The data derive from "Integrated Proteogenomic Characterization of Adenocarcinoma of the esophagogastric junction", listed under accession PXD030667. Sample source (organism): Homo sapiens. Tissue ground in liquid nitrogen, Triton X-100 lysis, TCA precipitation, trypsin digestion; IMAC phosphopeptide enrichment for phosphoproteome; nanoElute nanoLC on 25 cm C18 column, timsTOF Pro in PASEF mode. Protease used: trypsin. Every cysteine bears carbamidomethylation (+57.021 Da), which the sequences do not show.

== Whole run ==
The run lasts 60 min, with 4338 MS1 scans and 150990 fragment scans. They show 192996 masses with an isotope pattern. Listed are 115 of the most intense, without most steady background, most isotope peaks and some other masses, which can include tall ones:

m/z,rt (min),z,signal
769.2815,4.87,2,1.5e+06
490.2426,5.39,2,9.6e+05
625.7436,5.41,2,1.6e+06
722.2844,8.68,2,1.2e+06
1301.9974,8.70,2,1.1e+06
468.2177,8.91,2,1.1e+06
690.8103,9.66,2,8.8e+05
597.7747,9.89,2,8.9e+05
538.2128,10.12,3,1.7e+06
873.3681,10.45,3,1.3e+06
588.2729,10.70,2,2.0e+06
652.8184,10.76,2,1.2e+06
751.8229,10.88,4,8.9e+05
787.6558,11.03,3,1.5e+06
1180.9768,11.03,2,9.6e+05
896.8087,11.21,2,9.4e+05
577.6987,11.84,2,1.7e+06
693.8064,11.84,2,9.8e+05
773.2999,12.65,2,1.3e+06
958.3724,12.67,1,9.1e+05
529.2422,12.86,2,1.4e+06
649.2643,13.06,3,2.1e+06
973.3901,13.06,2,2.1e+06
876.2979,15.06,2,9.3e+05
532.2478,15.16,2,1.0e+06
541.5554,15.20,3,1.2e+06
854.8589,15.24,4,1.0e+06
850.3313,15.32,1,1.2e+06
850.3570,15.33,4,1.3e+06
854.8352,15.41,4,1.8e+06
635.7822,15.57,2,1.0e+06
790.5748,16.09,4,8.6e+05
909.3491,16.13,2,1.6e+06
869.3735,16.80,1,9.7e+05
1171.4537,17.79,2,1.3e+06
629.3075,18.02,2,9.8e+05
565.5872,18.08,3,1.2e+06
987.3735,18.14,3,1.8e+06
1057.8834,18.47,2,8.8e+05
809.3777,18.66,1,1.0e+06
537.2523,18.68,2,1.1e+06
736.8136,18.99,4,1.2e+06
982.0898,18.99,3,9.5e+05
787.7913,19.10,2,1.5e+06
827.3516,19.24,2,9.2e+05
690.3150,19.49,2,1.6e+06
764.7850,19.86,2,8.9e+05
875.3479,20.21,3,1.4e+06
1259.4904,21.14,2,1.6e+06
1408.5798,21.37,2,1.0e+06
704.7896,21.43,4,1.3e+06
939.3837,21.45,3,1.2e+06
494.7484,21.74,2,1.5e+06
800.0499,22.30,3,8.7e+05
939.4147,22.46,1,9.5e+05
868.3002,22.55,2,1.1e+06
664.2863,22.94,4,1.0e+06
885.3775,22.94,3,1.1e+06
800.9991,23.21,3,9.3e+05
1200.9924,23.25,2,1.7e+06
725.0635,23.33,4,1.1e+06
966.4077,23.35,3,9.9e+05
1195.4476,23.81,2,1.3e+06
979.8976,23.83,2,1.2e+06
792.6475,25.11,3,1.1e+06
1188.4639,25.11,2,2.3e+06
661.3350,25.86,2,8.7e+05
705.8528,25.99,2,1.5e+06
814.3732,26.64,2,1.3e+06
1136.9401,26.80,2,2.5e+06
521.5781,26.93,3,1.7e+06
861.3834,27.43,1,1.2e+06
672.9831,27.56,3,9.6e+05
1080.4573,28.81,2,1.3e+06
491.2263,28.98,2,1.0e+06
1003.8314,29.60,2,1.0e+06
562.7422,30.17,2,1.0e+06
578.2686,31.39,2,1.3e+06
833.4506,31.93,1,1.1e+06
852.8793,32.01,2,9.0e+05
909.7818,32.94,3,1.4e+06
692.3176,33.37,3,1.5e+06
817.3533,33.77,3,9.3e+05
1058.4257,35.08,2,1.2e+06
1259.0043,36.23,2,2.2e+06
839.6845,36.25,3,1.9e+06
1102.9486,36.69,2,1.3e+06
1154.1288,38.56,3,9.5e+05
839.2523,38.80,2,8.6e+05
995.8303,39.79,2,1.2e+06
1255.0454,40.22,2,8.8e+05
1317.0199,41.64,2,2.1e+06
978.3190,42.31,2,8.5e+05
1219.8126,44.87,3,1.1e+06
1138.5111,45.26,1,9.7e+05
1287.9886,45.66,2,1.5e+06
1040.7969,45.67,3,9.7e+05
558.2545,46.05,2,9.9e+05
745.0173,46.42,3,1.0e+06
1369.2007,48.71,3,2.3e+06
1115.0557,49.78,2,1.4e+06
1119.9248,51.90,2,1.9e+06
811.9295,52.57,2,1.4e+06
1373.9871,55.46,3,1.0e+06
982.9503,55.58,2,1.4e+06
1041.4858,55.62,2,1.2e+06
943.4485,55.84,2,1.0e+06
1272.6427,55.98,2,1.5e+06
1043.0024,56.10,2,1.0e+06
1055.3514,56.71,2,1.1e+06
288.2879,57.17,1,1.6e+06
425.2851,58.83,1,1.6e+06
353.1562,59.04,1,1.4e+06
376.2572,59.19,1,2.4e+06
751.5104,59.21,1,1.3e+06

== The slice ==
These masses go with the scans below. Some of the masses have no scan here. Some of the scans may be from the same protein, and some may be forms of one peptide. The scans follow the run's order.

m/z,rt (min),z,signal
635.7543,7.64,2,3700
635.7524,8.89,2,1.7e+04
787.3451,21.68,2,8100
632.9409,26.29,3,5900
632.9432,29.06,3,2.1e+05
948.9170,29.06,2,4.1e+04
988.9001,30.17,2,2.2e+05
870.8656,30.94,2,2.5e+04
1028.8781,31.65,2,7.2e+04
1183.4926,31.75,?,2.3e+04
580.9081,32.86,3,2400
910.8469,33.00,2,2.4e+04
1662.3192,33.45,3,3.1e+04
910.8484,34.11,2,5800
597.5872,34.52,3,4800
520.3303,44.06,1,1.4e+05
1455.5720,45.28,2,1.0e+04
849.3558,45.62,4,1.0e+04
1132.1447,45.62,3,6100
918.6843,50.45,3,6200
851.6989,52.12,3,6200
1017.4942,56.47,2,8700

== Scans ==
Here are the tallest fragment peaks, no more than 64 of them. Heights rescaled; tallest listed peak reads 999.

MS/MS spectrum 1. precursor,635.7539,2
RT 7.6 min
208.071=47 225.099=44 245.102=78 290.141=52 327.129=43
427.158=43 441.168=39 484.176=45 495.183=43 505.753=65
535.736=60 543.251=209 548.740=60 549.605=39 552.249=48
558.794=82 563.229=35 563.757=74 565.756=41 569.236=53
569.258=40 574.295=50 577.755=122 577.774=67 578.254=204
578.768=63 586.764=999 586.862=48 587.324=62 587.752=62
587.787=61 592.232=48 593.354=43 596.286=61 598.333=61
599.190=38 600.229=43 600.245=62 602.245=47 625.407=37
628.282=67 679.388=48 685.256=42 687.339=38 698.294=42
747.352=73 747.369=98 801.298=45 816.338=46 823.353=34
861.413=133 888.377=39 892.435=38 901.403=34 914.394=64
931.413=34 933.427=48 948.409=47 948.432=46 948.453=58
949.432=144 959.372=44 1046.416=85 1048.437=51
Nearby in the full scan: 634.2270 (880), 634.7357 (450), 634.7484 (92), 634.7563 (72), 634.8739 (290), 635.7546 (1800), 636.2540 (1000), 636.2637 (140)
Annotated peaks:
mz,ion
290.141,y2 +DR
959.372,y8
1046.416,y9 +S
592.232,y10++ +H
225.099,b2 +SH
600.245,b6
327.129,y5-H2O++
747.369,y7-H3PO4
861.413,y8-H3PO4
948.432,y9-H3PO4
543.251,y10-H3PO4++
495.183,b5-H2O
586.764,precursor-H3PO4++
Putative peptide: SHSNSSTLS[Phospho]DR
Assignment confidence: 0.55
Next best: SHSNSST[Phospho]LSDR (confidence 0.20); SHSNS[Phospho]STLSDR (confidence 0.15); SHSNSS[Phospho]TLSDR (confidence 0.10)
These differ only in where the modification sits.
From: Ral GTPase-activating protein subunit alpha-2 (RALGAPA2, Q2PPJ7)

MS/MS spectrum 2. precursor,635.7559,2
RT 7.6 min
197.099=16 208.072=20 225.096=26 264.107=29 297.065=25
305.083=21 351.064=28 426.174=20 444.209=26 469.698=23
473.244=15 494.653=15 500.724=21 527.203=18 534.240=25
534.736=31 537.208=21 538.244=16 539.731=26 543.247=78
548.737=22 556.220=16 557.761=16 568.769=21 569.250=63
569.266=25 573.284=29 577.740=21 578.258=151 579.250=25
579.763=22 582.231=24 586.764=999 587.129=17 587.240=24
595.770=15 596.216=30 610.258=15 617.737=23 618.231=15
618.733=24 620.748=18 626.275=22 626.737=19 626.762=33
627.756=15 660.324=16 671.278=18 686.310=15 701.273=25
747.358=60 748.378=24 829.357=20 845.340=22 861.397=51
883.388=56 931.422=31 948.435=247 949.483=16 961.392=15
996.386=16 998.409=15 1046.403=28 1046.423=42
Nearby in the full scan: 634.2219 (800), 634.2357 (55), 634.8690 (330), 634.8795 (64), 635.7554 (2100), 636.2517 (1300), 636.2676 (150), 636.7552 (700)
Annotated peaks:
mz,ion
671.278,y5
845.340,y7 +SS
1046.423,y9 +SN
225.096,b2 +SH
426.174,b4 +SN
701.273,b7 +SST
660.324,y6-H3PO4
747.358,y7-H3PO4
861.397,y8-H3PO4
948.435,y9-H3PO4
543.247,y10-H3PO4++
582.231,b6-H2O
883.388,b9-H3PO4
998.409,b10-H3PO4
586.764,precursor-H3PO4++
626.762,precursor-H2O++
Putative peptide: SHSNSSTLS[Phospho]DR
Assignment confidence: 0.90
Next best: SHSNSST[Phospho]LSDR (confidence 0.05)
These differ only in where the modification sits.
From: Ral GTPase-activating protein subunit alpha-2 (RALGAPA2, Q2PPJ7)

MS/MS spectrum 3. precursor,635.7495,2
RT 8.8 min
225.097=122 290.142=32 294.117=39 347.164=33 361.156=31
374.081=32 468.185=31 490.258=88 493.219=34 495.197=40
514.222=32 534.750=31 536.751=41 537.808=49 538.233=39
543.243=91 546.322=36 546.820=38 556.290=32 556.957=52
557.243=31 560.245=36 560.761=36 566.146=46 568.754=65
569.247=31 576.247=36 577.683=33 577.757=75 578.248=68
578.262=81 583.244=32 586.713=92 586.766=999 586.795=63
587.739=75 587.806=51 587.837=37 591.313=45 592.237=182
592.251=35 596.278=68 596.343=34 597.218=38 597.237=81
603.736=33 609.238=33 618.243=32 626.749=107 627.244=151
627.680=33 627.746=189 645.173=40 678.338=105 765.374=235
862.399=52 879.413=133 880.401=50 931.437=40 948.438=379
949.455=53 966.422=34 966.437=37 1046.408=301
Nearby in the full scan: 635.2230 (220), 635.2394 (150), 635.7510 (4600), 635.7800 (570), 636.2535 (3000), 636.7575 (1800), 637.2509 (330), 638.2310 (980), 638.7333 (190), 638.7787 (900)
Annotated peaks:
mz,ion
290.142,y2 +DR
490.258,y4 +LS
678.338,y6 +ST
765.374,y7 +S
879.413,y8 +N
1046.408,y9 +S[Phospho]
592.237,y10++ +H
225.097,b2 +SH
948.438,y9-H3PO4
543.243,y10-H3PO4++
294.117,b3-H3PO4
374.081,b3-H2O
495.197,b5-H3PO4
586.766,precursor-H3PO4++
626.749,precursor-H2O++
627.244,precursor-NH3++
627.746,precursor-NH3++ M+1
Putative peptide: SHS[Phospho]NSSTLSDR
Assignment confidence: 0.99
From: Ral GTPase-activating protein subunit alpha-2 (RALGAPA2, Q2PPJ7)

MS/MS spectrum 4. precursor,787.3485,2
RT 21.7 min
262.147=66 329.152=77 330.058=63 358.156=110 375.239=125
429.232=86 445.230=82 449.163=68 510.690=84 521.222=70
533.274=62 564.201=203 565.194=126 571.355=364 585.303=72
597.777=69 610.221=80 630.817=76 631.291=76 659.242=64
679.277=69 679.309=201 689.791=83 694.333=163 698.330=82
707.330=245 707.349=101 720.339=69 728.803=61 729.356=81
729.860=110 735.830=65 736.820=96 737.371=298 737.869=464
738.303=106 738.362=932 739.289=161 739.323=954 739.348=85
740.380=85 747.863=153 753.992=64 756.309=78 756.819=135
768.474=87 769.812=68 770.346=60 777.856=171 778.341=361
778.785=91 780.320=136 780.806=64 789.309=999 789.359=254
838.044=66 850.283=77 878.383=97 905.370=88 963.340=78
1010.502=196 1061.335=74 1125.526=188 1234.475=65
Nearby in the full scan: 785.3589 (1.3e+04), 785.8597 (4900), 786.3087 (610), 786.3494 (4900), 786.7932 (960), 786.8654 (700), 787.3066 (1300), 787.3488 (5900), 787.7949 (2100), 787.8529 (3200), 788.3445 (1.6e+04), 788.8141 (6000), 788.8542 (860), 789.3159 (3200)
Annotated peaks: none
Putative peptide: no peptide assigned

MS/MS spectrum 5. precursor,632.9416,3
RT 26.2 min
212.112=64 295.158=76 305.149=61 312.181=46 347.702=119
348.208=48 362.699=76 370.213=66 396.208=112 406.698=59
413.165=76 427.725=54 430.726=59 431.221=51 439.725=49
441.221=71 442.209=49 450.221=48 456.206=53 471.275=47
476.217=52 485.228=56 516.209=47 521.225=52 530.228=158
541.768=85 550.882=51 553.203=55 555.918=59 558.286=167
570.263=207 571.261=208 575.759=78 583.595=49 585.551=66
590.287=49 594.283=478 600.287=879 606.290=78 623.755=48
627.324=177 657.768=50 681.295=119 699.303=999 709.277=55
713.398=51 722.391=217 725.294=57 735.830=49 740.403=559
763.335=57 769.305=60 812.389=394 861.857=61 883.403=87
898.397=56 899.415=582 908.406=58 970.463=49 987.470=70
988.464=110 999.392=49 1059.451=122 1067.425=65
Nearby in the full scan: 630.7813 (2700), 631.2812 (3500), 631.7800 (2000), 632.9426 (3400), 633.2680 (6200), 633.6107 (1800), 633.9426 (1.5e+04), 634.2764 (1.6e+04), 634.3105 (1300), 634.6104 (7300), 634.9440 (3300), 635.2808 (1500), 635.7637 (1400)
Annotated peaks:
mz,ion
312.181,y2 +HR
441.221,y3 +E
570.263,y4 +E
699.303,y5 +E
812.389,y6 +I
406.698,y6++
899.415,y7 +S
450.221,y7++
1059.451,y8 +C
530.228,y8++
471.275,b4
725.294,b6 +S[Phospho]S
861.857,b14++
212.112,y3-H2O++
681.295,y5-H2O
521.225,y8-H2O++
627.324,b6-H3PO4
740.403,b7-H3PO4
987.470,b9-H3PO4
1067.425,b9-H2O
600.287,precursor-H3PO4+++
Putative peptide: RLSNS[Phospho]SLCSIEEEHR
Assignment confidence: 0.45
Next best: RLSNSS[Phospho]LCSIEEEHR (confidence 0.30); RLS[Phospho]NSSLCSIEEEHR (confidence 0.20)
These differ only in where the modification sits.
From: Ral GTPase-activating protein subunit alpha-2 (RALGAPA2, Q2PPJ7)

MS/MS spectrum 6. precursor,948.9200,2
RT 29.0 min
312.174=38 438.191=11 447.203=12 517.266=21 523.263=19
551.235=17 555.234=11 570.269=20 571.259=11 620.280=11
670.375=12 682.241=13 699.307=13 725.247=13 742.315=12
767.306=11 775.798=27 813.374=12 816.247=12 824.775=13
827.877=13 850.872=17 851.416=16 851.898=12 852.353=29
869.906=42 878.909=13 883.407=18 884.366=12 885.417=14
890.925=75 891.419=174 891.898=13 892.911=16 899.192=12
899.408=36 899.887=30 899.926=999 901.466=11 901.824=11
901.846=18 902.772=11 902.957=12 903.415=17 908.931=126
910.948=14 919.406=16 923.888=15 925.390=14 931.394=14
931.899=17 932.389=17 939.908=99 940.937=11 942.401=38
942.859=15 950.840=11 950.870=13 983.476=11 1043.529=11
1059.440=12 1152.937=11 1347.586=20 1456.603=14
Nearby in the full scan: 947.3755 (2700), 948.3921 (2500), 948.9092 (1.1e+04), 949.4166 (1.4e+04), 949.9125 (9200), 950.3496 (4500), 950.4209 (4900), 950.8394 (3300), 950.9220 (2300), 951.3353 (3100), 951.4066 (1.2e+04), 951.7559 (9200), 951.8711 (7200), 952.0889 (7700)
Annotated peaks:
mz,ion
312.174,y2 +HR
570.269,y4 +EE
699.307,y5 +E
899.408,y7 +SI
1059.440,y8 +C
551.235,b4
1456.603,b12
899.926,precursor-H3PO4++
939.908,precursor-H2O++
Putative peptide: RLS[Phospho]NSSLCSIEEEHR
Assignment confidence: 0.40
Next best: RLSNSS[Phospho]LCSIEEEHR (confidence 0.30); RLSNS[Phospho]SLCSIEEEHR (confidence 0.30)
These differ only in where the modification sits.
From: Ral GTPase-activating protein subunit alpha-2 (RALGAPA2, Q2PPJ7)

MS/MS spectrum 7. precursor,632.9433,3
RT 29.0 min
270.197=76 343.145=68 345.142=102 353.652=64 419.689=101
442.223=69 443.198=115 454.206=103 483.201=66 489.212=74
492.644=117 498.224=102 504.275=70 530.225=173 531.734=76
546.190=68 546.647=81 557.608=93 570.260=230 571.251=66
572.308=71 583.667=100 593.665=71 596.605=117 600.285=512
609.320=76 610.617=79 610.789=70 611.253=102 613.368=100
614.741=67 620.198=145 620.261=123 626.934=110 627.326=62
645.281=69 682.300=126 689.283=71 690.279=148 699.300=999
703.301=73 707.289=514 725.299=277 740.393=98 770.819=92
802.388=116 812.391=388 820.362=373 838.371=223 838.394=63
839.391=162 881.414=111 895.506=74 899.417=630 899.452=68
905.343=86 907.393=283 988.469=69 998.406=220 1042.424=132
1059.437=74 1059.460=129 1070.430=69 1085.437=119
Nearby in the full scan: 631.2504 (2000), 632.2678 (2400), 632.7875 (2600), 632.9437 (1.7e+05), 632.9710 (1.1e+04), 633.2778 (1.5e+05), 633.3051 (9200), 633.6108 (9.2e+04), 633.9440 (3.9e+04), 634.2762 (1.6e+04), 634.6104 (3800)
Annotated peaks:
mz,ion
570.260,y4
699.300,y5 +E
812.391,y6 +I
899.417,y7 +S
1059.460,y8 +C
530.225,y8++
270.197,b2 +RL
725.299,b6
838.371,b7 +L
419.689,b7++
998.406,b8 +C
1085.437,b9 +S
881.414,y7-H2O
1042.424,y8-NH3
620.261,b5-H2O
627.326,b6-H3PO4
707.289,b6-H2O
740.393,b7-H3PO4
820.362,b7-H2O
600.285,precursor-H3PO4+++
626.934,precursor-H2O+++
Putative peptide: RLS[Phospho]NSSLCSIEEEHR
Assignment confidence: 0.80
Next best: RLSNS[Phospho]SLCSIEEEHR (confidence 0.15)
These differ only in where the modification sits.
From: Ral GTPase-activating protein subunit alpha-2 (RALGAPA2, Q2PPJ7)

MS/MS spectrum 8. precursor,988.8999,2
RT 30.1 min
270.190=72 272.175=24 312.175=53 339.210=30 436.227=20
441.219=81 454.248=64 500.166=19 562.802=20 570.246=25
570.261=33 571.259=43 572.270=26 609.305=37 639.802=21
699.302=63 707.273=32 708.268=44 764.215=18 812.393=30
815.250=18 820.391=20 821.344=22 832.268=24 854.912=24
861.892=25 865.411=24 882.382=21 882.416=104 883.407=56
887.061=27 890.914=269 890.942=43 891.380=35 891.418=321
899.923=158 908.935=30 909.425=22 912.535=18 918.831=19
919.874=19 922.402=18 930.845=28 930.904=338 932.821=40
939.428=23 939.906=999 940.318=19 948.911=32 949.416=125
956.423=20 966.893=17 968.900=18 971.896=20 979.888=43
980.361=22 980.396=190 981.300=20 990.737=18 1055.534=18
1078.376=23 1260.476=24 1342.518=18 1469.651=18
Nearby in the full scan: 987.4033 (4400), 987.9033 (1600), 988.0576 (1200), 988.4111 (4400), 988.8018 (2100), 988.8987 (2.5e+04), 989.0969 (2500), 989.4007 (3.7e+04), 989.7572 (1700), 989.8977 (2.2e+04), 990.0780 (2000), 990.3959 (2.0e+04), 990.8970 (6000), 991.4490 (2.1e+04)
Annotated peaks:
mz,ion
312.175,y2 +HR
441.219,y3 +E
570.261,y4 +E
699.302,y5 +E
812.393,y6 +I
270.190,b2 +RL
1078.376,b8
882.382,y7-NH3
339.210,b3-H3PO4
1260.476,b10-H2O
939.906,precursor-H3PO4++
979.888,precursor-H2O++
Putative peptide: RLS[Phospho]NSS[Phospho]LCSIEEEHR
Assignment confidence: 0.55
Next best: RLS[Phospho]NS[Phospho]SLCSIEEEHR (confidence 0.20); RLSNS[Phospho]S[Phospho]LCSIEEEHR (confidence 0.20)
These differ only in where the modification sits.
From: Ral GTPase-activating protein subunit alpha-2 (RALGAPA2, Q2PPJ7)

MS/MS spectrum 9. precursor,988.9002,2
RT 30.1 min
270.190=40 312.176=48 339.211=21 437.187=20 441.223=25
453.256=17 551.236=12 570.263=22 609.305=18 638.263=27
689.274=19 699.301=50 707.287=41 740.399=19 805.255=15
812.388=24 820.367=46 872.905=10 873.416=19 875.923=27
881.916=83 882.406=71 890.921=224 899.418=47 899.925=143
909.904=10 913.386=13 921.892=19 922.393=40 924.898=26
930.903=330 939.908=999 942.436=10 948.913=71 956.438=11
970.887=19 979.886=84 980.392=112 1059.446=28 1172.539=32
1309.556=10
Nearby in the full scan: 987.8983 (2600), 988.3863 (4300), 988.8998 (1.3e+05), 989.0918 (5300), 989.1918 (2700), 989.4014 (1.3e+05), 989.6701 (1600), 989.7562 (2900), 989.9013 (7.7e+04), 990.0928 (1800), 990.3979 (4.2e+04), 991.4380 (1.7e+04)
Annotated peaks:
mz,ion
312.176,y2 +HR
441.223,y3 +E
570.263,y4 +E
699.301,y5 +E
812.388,y6 +I
899.418,y7 +S
1059.446,y8 +C
1172.539,y9 +L
270.190,b2 +RL
437.187,b3 +S[Phospho]
551.236,b4 +N
638.263,b5 +S
805.255,b6 +S[Phospho]
882.406,y7-NH3
339.211,b3-H3PO4
453.256,b4-H3PO4
707.287,b6-H3PO4
820.367,b7-H3PO4
1309.556,b11-H3PO4
939.908,precursor-H3PO4++
979.886,precursor-H2O++
980.392,precursor-NH3++
Putative peptide: RLS[Phospho]NSS[Phospho]LCSIEEEHR
Assignment confidence: 0.95
From: Ral GTPase-activating protein subunit alpha-2 (RALGAPA2, Q2PPJ7)

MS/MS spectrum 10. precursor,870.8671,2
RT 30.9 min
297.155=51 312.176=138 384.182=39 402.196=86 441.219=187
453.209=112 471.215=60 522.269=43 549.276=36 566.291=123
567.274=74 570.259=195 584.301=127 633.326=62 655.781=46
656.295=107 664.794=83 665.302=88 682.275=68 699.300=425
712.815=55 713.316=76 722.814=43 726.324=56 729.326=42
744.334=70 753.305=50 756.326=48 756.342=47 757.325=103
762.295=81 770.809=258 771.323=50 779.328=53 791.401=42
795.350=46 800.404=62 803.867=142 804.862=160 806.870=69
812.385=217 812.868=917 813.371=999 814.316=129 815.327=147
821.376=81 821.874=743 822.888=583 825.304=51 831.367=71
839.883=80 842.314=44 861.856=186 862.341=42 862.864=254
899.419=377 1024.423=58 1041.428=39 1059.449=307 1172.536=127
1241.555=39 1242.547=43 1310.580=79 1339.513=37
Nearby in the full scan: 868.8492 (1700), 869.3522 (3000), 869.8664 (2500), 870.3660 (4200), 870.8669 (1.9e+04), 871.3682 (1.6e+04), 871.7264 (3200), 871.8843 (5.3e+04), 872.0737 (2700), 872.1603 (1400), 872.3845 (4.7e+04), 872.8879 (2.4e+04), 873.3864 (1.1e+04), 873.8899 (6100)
Relative to scan 9, the neutral mass is about 236.07 Da lighter. Recurring here: scan 9's y2, y3, y4, y5, y6, y7, y8 and y9. Shifted by that mass: scan 9's b5 to 402.196 (b4 here).
Annotated peaks:
mz,ion
312.176,y2 +HR
441.219,y3 +E
570.259,y4 +E
699.300,y5 +E
812.385,y6 +I
899.419,y7 +S
1059.449,y8 +C
1172.536,y9 +L
1339.513,y10 +S[Phospho]
770.809,y12++ +NS
814.316,y13++ +S
402.196,b4
682.275,b6 +S[Phospho]L
842.314,b7 +C
795.350,y6-NH3
1041.428,y8-H2O
1241.555,y10-H3PO4
664.794,y11-H3PO4++
762.295,y12-NH3++
297.155,b3-H2O
384.182,b4-H2O
471.215,b5-H3PO4
584.301,b6-H3PO4
744.334,b7-H3PO4
831.367,b8-H3PO4
1024.423,b9-H2O
821.874,precursor-H3PO4++
861.856,precursor-H2O++
862.341,precursor-NH3++
665.302,y11-H3PO4++ M+1
1242.547,y10-H3PO4 M+1
Putative peptide: LSNSS[Phospho]LCSIEEEHR
Assignment confidence: 0.98
From: Ral GTPase-activating protein subunit alpha-2 (RALGAPA2, Q2PPJ7)

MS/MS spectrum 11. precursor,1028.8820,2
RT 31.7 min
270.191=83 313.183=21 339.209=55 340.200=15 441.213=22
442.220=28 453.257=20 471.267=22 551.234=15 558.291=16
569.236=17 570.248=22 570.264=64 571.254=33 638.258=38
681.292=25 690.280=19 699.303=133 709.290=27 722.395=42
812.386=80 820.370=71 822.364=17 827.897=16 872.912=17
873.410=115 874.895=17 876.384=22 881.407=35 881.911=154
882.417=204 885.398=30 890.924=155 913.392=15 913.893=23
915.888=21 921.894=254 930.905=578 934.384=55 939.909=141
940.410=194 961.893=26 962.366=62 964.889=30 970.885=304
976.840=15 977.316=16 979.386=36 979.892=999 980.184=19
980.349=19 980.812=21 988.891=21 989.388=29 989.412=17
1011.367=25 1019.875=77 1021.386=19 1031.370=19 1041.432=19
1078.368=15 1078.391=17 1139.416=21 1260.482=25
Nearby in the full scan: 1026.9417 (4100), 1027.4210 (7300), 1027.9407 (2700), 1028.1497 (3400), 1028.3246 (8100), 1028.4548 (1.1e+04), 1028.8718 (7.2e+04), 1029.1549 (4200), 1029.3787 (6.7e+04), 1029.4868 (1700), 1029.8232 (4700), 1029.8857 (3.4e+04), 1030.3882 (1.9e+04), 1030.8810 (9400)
Relative to scan 9, this peptide measures about 79.96 Da heavier. The peaks in common include scan 9's b2, b4, b5, y3, y4, y5 and y6. Moved by the same mass: scan 9's y7 to 979.386, y8 to 1139.416.
Annotated peaks:
mz,ion
441.213,y3 +EHR
570.264,y4 +E
699.303,y5 +E
812.386,y6 +I
979.386,y7 +S[Phospho]
1139.416,y8 +C
270.191,b2 +RL
551.234,b4 +S[Phospho]N
638.258,b5 +S
1078.368,b8 +S[Phospho]LC
681.292,y5-H2O
881.407,y7-H3PO4
962.366,y7-NH3
1041.432,y8-H3PO4
339.209,b3-H3PO4
453.257,b4-H3PO4
820.370,b7-H3PO4
1260.482,b10-H3PO4
979.892,precursor-H3PO4++
1019.875,precursor-H2O++
Putative peptide: RLS[Phospho]NSS[Phospho]LCS[Phospho]IEEEHR
Assignment confidence: 0.55
Next best: RLSNS[Phospho]S[Phospho]LCS[Phospho]IEEEHR (confidence 0.20); RLS[Phospho]NS[Phospho]SLCS[Phospho]IEEEHR (confidence 0.20)
These differ only in where the modification sits.
From: Ral GTPase-activating protein subunit alpha-2 (RALGAPA2, Q2PPJ7)

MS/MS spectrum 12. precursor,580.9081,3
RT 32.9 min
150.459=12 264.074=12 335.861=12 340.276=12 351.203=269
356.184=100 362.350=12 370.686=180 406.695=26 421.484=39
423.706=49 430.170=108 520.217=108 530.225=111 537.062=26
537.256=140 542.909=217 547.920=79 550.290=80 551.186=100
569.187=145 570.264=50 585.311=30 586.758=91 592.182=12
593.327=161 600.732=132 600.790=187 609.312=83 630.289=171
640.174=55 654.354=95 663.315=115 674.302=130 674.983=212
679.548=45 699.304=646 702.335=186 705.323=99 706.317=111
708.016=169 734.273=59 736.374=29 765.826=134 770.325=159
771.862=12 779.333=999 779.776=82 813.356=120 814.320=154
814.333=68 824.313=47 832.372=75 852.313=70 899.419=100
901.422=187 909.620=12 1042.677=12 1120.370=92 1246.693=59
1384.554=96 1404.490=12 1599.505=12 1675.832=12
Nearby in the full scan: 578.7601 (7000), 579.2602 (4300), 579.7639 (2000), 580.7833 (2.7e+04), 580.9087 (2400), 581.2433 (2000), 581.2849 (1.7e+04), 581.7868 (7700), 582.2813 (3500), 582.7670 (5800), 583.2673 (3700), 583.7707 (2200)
Same neutral mass as scan 10, at another charge, but 2 min later. A modification may sit on another residue here, which would move the fragments between the two sites. Shared peaks include that scan's y4, y5, y7 and y13++.
Annotated peaks:
mz,ion
570.264,y4
699.304,y5 +E
406.695,y6++ +I
899.419,y7 +S
530.225,y8++ +C
630.289,y10++ +SL
814.320,y13++ +S[Phospho]NS
569.187,b5
551.186,b5-H2O
824.313,b7-H2O
Putative peptide: LS[Phospho]NSSLCSIEEEHR
Assignment confidence: 0.65
Next best: LSNS[Phospho]SLCSIEEEHR (confidence 0.30); LSNSS[Phospho]LCSIEEEHR (confidence 0.05)
These differ only in where the modification sits.
From: Ral GTPase-activating protein subunit alpha-2 (RALGAPA2, Q2PPJ7)

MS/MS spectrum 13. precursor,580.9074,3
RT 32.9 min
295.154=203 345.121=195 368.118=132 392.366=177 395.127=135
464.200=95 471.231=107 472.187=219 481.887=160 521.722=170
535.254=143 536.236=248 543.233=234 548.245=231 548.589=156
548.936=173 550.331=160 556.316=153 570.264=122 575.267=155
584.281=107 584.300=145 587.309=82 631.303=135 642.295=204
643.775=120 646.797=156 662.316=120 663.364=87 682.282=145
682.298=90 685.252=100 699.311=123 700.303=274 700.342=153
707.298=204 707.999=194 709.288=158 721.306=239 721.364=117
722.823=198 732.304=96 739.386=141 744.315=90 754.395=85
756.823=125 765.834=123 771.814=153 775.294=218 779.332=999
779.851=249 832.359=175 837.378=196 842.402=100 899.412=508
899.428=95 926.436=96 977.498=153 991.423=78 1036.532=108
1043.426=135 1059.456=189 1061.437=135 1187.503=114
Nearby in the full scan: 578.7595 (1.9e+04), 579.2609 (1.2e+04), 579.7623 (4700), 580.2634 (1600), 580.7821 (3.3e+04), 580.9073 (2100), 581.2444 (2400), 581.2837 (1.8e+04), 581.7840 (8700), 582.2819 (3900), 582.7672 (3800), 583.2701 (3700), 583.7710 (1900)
Annotated peaks:
mz,ion
570.264,y4
699.311,y5 +E
899.428,y7 +SI
1059.456,y8 +C
682.282,b6
295.154,y2-NH3
521.722,y8-NH3++
584.300,b6-H3PO4
775.294,b13-NH3++
Putative peptide: LSNSS[Phospho]LCSIEEEHR
Assignment confidence: 0.30
Next best: LS[Phospho]NSSLCSIEEEHR (confidence 0.30); LSNS[Phospho]SLCSIEEEHR (confidence 0.30)
These differ only in where the modification sits.
From: Ral GTPase-activating protein subunit alpha-2 (RALGAPA2, Q2PPJ7)

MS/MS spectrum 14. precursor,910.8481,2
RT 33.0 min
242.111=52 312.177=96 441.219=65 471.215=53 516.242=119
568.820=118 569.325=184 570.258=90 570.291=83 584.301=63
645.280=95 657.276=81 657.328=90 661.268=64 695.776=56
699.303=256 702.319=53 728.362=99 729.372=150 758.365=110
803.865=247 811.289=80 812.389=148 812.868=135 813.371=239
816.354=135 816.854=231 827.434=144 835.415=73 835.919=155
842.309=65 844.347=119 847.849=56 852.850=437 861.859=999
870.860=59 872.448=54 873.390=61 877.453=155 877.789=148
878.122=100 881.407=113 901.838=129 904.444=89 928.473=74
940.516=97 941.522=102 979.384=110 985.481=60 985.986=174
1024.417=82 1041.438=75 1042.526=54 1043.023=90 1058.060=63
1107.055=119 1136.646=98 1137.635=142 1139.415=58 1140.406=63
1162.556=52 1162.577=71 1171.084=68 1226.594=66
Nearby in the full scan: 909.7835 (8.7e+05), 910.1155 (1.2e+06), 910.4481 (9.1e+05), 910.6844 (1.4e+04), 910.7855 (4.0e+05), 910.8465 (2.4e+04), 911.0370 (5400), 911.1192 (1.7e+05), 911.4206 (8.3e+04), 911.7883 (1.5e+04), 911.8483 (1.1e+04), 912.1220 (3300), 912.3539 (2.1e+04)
Compared with scan 10, this peptide measures about 79.96 Da heavier. Shared peaks include that scan's b7, y2, y3, y4, y5 and y6. Shifted by that mass: scan 10's y7 to 979.384, y8 to 1139.415.
Annotated peaks:
mz,ion
312.177,y2 +HR
441.219,y3 +E
570.258,y4 +E
699.303,y5 +E
812.389,y6 +I
979.384,y7 +S[Phospho]
1139.415,y8 +C
842.309,b7
881.407,y7-H3PO4
1041.438,y8-H3PO4
661.268,y10-H3PO4++
471.215,b5-H3PO4
584.301,b6-H3PO4
1024.417,b9-H3PO4
861.859,precursor-H3PO4++
901.838,precursor-H2O++
Putative peptide: LSNSS[Phospho]LCS[Phospho]IEEEHR
Assignment confidence: 0.65
Next best: LS[Phospho]NSSLCS[Phospho]IEEEHR (confidence 0.15); LSNS[Phospho]SLCS[Phospho]IEEEHR (confidence 0.15)
These differ only in where the modification sits.
From: Ral GTPase-activating protein subunit alpha-2 (RALGAPA2, Q2PPJ7)

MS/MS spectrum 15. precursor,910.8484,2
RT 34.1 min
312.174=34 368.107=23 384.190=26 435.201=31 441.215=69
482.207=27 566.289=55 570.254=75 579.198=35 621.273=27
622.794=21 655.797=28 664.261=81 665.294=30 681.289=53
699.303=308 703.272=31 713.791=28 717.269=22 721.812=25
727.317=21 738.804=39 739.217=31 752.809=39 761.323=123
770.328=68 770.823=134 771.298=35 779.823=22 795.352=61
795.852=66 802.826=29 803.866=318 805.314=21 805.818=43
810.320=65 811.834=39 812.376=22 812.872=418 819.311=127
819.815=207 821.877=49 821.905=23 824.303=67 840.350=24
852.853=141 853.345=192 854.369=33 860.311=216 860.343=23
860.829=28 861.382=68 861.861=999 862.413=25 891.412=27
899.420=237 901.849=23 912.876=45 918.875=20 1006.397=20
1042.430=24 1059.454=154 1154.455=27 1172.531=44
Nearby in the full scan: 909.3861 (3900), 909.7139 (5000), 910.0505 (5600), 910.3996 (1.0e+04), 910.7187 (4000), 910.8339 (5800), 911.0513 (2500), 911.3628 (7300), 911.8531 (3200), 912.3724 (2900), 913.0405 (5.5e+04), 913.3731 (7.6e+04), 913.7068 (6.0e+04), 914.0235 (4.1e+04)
Against scan 10, this peptide measures about 79.96 Da heavier. Recurring here: that scan's y3, y4, y5, y6, y7, y8, y9 and y12++.
Annotated peaks:
mz,ion
312.174,y2 +HR
441.215,y3 +E
570.254,y4 +E
699.303,y5 +E
812.376,y6 +I
899.420,y7 +S
1059.454,y8 +C
1172.531,y9 +L
713.791,y11++ +SS[Phospho]
770.823,y12++ +N
681.289,y5-H2O
795.352,y6-NH3
1042.430,y8-NH3
621.273,y10-H3PO4++
721.812,y12-H3PO4++
805.314,y13-H3PO4++
384.190,b4-H3PO4
664.261,b6-H3PO4
824.303,b7-H3PO4
861.861,precursor-H3PO4++
901.849,precursor-H2O++
Putative peptide: LS[Phospho]NSS[Phospho]LCSIEEEHR
Assignment confidence: 0.80
Next best: LS[Phospho]NS[Phospho]SLCSIEEEHR (confidence 0.15); LSNS[Phospho]S[Phospho]LCSIEEEHR (confidence 0.05)
These differ only in where the modification sits.
From: Ral GTPase-activating protein subunit alpha-2 (RALGAPA2, Q2PPJ7)

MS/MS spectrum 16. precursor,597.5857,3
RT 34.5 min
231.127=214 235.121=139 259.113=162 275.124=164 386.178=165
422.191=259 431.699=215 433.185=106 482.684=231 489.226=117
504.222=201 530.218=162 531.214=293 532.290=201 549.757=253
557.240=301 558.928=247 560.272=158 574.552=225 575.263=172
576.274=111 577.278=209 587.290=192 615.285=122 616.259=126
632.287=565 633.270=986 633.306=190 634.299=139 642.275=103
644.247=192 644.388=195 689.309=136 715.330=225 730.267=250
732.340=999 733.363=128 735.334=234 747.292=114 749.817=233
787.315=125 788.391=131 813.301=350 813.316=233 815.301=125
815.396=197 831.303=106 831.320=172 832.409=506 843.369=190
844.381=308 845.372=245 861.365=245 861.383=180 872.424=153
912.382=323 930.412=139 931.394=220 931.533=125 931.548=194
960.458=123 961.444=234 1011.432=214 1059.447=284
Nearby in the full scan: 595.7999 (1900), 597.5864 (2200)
Annotated peaks:
mz,ion
504.222,y4
633.270,y5 +E
732.340,y6 +V
861.383,y7 +E
960.458,y8 +V
730.267,b5
831.320,b6 +T
530.218,b8++ +VE
749.817,b12++
275.124,y2-H2O
843.369,y7-H2O
422.191,y7-H2O++
575.263,b4-H3PO4
632.287,b5-H3PO4
813.301,b6-H2O
832.409,b7-H3PO4
912.382,b7-H2O
961.444,b8-H3PO4
Putative peptide: RYS[Phospho]WGTVEVENPHH
Assignment confidence: 0.98
From: Septin-1 (SEPTIN1, Q8WYJ6)

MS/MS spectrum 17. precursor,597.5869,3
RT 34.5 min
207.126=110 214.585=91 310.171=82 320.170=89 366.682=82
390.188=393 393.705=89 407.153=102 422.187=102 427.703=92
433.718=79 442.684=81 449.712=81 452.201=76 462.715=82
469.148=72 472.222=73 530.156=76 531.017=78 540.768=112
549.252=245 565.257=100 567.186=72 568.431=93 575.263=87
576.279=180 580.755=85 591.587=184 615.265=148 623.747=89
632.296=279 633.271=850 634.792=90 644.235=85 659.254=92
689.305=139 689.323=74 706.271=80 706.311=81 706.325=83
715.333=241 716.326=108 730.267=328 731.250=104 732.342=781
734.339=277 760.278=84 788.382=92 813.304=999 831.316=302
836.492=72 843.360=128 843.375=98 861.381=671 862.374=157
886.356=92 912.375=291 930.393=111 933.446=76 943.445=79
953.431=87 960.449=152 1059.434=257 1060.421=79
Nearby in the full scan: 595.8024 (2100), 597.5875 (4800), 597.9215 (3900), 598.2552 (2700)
Same precursor as scan 16 and at about the same time. The peaks in common include that scan's b5, b6, y5, y6, y7 and y8.
Annotated peaks:
mz,ion
390.188,y3 +PHH
633.271,y5 +EN
732.342,y6 +V
861.381,y7 +E
960.449,y8 +V
320.170,b2 +RY
730.267,b5 +S[Phospho]WG
831.316,b6 +T
930.393,b7 +V
1059.434,b8 +E
615.265,y5-H2O
843.375,y7-H2O
422.187,y7-H2O++
472.222,y8-NH3++
575.263,b4-H3PO4
632.296,b5-H3PO4
813.304,b6-H2O
407.153,b6-H2O++
912.375,b7-H2O
591.587,precursor-H2O+++
Putative peptide: RYS[Phospho]WGTVEVENPHH
Assignment confidence: 0.95
From: Septin-1 (SEPTIN1, Q8WYJ6)

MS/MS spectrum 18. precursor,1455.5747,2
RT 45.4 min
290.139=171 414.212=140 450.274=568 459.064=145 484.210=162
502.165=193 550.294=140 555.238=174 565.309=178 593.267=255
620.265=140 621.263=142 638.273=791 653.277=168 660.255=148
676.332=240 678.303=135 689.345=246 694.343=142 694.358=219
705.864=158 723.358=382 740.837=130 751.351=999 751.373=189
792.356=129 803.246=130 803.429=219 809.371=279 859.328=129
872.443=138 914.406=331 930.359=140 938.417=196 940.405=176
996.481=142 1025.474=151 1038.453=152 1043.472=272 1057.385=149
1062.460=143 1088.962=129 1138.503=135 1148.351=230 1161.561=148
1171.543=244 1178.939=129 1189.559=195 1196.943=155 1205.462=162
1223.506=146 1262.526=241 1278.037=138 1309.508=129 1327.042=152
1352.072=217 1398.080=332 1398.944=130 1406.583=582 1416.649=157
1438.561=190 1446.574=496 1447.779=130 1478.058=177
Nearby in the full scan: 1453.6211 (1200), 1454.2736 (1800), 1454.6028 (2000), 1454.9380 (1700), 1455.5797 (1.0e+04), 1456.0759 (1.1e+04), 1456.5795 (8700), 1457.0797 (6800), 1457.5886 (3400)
Annotated peaks:
mz,ion
450.274,y3 +FKR
565.309,y4 +D
694.358,y5 +E
809.371,y6 +D
938.417,y7 +E
1205.462,y18++
638.273,b5
751.351,b6 +I
914.406,b7 +Y
1189.559,b9 +QF
676.332,y5-H2O
792.356,y6-NH3
1196.943,y18-NH3++
620.265,b5-H2O
1025.474,b8-NH3
1171.543,b9-H2O
723.358,a6
1406.583,precursor-H3PO4++
1446.574,precursor-H2O++
414.212,int(HIY)
Putative peptide: EEEIHIYQFPECDS[Phospho]DEDEDFKR
Assignment confidence: 0.90
From: Septin-1 (SEPTIN1, Q8WYJ6)

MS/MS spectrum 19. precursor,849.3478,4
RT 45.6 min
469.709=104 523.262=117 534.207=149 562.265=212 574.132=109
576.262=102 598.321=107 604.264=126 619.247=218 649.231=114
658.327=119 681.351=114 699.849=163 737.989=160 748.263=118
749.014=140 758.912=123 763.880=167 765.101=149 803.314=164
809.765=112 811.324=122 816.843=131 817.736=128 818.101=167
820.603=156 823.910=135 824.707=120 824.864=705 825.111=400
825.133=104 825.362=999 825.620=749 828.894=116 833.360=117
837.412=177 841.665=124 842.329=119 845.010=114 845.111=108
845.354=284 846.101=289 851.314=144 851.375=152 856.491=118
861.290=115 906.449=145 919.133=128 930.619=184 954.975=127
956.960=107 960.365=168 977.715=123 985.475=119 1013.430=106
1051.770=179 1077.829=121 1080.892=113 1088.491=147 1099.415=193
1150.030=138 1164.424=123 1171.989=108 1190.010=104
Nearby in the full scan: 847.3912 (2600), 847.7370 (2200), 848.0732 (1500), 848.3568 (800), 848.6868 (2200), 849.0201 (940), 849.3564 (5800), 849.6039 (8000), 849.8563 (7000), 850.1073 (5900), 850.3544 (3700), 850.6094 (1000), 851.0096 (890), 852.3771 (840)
Annotated peaks:
mz,ion
469.709,y7++
748.263,y11++
861.290,y13++ +PE
841.665,y19+++
1013.430,y23+++
820.603,y25++++ +QL
985.475,b8
699.849,b11++ +HIY
763.880,b12++ +Q
837.412,b13++ +F
619.247,y10-H3PO4++
828.894,b13-NH3++
824.864,precursor-H3PO4++++
845.111,precursor-NH3++++
825.111,precursor-H3PO4++++ M+1
825.362,precursor-H3PO4++++ M+2
825.620,precursor-H3PO4++++ M+3
845.354,precursor-NH3++++ M+1
Putative peptide: DQLKEEEIHIYQFPECDS[Phospho]DEDEDFKR
Assignment confidence: 0.90
From: Septin-1 (SEPTIN1, Q8WYJ6)

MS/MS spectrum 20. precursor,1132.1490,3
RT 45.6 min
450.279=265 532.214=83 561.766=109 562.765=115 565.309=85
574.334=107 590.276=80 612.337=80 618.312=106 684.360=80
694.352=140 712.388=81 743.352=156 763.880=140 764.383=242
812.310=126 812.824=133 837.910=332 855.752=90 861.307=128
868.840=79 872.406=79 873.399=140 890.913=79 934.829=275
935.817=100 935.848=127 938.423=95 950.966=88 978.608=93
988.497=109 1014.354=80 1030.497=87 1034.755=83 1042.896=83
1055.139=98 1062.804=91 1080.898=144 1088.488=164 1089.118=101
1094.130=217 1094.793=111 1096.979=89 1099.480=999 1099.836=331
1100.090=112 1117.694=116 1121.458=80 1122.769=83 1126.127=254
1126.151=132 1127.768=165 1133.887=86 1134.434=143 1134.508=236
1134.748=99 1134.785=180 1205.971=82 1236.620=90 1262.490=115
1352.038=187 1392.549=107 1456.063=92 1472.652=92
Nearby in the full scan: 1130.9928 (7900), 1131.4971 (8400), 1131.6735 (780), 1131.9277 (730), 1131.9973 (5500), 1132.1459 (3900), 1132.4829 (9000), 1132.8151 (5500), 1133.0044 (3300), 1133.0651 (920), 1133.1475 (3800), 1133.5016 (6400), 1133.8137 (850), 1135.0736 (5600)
Compared with scan 18, the neutral mass is about 484.29 Da heavier. Recurring here: that scan's y3, y4, y5 and y7.
Annotated peaks:
mz,ion
450.279,y3 +FKR
565.309,y4 +D
694.352,y5 +E
938.423,y7 +ED
861.307,y13++
934.829,y14++ +F
743.352,b6
872.406,b7 +E
561.766,b9++ +IH
618.312,b10++ +I
763.880,b12++ +YQ
812.310,y13-H3PO4++
1099.480,precursor-H3PO4+++
1126.127,precursor-H2O+++
764.383,b12++ M+1
Putative peptide: DQLKEEEIHIYQFPECDS[Phospho]DEDEDFKR
Assignment confidence: 0.90
From: Septin-1 (SEPTIN1, Q8WYJ6)

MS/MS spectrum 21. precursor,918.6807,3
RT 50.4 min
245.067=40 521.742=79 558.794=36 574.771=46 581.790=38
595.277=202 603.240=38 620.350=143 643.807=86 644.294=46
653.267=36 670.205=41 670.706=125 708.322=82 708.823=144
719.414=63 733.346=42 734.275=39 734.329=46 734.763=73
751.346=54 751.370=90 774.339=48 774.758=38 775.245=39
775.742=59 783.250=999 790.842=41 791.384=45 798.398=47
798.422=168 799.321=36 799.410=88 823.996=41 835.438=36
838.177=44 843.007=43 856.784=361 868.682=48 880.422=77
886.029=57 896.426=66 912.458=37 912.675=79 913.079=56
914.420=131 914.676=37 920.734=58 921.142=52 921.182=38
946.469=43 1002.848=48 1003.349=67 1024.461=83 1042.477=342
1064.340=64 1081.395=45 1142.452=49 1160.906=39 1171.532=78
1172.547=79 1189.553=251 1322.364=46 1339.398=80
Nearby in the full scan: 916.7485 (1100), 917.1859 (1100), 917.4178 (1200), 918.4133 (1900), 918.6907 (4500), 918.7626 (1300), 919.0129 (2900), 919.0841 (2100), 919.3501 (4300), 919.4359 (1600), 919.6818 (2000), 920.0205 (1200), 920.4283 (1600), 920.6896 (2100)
Relative to scan 18, this peptide measures about 156.11 Da lighter. Recurring here: scan 18's b7 and b9. Moved by the same mass: that scan's y6 to 653.267 (y5 here).
Annotated peaks:
mz,ion
653.267,y5
1064.340,y8 +S[Phospho]DE
1339.398,y10 +CD
670.205,y10++
783.250,y12++ +PE
856.784,y13++ +F
751.370,b6
914.420,b7 +Y
1042.477,b8 +Q
521.742,b8++
1189.553,b9 +F
595.277,b9++
643.807,b10++ +P
708.322,b11++ +E
1081.395,y9-H3PO4
1322.364,y10-NH3
733.346,b6-H2O
896.426,b7-H2O
1024.461,b8-H2O
1171.532,b9-H2O
886.029,precursor-H3PO4+++
912.675,precursor-H2O+++
Putative peptide: EEEIHIYQFPECDS[Phospho]DEDEDFK
Assignment confidence: 0.90
From: Septin-1 (SEPTIN1, Q8WYJ6)

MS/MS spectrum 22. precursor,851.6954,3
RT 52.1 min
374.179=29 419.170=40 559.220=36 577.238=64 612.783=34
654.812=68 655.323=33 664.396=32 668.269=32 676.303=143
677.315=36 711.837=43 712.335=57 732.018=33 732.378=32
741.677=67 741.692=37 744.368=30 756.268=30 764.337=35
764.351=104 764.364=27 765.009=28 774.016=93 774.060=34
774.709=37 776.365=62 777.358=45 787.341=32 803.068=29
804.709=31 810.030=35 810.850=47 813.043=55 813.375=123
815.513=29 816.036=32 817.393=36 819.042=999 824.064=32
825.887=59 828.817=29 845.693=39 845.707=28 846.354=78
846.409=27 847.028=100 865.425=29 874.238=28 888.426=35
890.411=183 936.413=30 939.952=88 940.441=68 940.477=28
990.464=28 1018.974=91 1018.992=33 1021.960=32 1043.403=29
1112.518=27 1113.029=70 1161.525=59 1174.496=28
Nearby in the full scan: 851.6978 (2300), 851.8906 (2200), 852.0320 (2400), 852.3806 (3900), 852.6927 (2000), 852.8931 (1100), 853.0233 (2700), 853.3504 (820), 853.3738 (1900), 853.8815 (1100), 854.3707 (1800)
Annotated peaks:
mz,ion
654.812,y10++
711.837,y11++ +N
776.365,y12++ +E
825.887,y13++ +V
890.411,y14++ +E
939.952,y15++ +V
990.464,y16++ +T
1018.992,y17++ +G
741.677,y18+++ +W
817.393,y13-NH3++
419.170,b3-H3PO4
577.238,b5-H3PO4
676.303,b6-H3PO4
756.268,b6-H2O
819.042,precursor-H3PO4+++
845.707,precursor-H2O+++
712.335,y11++ M+1
Putative peptide: YS[Phospho]WGTVEVENPHHCDFLNLR
Assignment confidence: 0.90
From: Septin-1 (SEPTIN1, Q8WYJ6)

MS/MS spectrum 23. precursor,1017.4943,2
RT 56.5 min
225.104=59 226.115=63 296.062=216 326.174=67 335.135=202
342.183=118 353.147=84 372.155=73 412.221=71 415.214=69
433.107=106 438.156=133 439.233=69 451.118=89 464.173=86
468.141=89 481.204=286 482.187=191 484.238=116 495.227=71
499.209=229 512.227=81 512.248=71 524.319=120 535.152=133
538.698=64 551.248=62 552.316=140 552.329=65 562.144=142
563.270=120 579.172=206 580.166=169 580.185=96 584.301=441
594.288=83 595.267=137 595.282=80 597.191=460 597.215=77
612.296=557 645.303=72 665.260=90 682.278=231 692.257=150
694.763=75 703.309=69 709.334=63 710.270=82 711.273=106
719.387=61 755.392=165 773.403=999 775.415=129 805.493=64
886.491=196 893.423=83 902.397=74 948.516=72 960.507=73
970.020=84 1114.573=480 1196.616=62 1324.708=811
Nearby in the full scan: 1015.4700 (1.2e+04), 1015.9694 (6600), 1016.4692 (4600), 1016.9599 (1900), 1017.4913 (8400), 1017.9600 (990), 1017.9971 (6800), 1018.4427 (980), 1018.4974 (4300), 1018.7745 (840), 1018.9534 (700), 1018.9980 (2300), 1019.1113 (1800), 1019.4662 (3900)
Annotated peaks:
mz,ion
563.270,y5
773.403,y7 +PL
886.491,y8 +L
1114.573,y10 +PM
1324.708,y12 +PL
719.387,y13++ +I
296.062,b2 +QS[Phospho]
468.141,b4 +AT
597.191,b5 +E
710.270,b6 +I
755.392,y7-H2O
775.415,y14-NH3++
451.118,b4-NH3
499.209,b5-H3PO4
579.172,b5-H2O
580.166,b5-NH3
612.296,b6-H3PO4
692.257,b6-H2O
709.334,b7-H3PO4
902.397,b8-H2O
682.278,a6
342.183,int(LPM)
415.214,int(ATEI)
439.233,int(PLPM)
552.316,int(PLPML)
Putative peptide: QS[Phospho]ATEIPLPMLPLADTEK
Assignment confidence: 0.85
Next best: other (confidence 0.15)
From: Septin-1 (SEPTIN1, Q8WYJ6)

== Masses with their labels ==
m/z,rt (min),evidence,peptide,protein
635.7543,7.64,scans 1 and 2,SHSNSSTLS[Phospho]DR (site uncertain),RALGAPA2
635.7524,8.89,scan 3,SHS[Phospho]NSSTLSDR,RALGAPA2
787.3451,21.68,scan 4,no label,-
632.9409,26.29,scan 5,RLSNS[Phospho]SLCSIEEEHR (site uncertain),RALGAPA2
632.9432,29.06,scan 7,RLS[Phospho]NSSLCSIEEEHR (site uncertain),RALGAPA2
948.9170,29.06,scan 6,RLS[Phospho]NSSLCSIEEEHR (site uncertain),RALGAPA2
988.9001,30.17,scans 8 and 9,RLS[Phospho]NSS[Phospho]LCSIEEEHR,RALGAPA2
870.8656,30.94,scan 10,LSNSS[Phospho]LCSIEEEHR,RALGAPA2
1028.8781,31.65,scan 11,RLS[Phospho]NSS[Phospho]LCS[Phospho]IEEEHR (site uncertain),RALGAPA2
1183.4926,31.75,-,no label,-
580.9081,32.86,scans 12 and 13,LS[Phospho]NSSLCSIEEEHR (site uncertain),RALGAPA2
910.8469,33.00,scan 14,LSNSS[Phospho]LCS[Phospho]IEEEHR (site uncertain),RALGAPA2
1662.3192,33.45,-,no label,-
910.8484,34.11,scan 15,LS[Phospho]NSS[Phospho]LCSIEEEHR (site uncertain),RALGAPA2
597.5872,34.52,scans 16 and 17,RYS[Phospho]WGTVEVENPHH,SEPTIN1
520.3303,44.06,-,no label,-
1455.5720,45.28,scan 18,EEEIHIYQFPECDS[Phospho]DEDEDFKR,SEPTIN1
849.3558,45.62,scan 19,DQLKEEEIHIYQFPECDS[Phospho]DEDEDFKR,SEPTIN1
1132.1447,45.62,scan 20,DQLKEEEIHIYQFPECDS[Phospho]DEDEDFKR,SEPTIN1
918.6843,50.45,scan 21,EEEIHIYQFPECDS[Phospho]DEDEDFK,SEPTIN1
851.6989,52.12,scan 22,YS[Phospho]WGTVEVENPHHCDFLNLR,SEPTIN1
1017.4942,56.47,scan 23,QS[Phospho]ATEIPLPMLPLADTEK,SEPTIN1

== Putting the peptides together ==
- Scans 1, 2, 3, 5, 6, 7, 8, 9, 10, 11, 12, 13, 14 and 15: 3 peptides of Ral GTPase-activating protein subunit alpha-2 (RALGAPA2, Q2PPJ7). These scans cover residues 360-385 of its 1873 residues.
- Scans 16, 17, 18, 19, 20, 21, 22 and 23: 6 peptides of Septin-1 (SEPTIN1, Q8WYJ6). These scans cover residues 194-219, 251-271 and 319-336 of its 372 residues.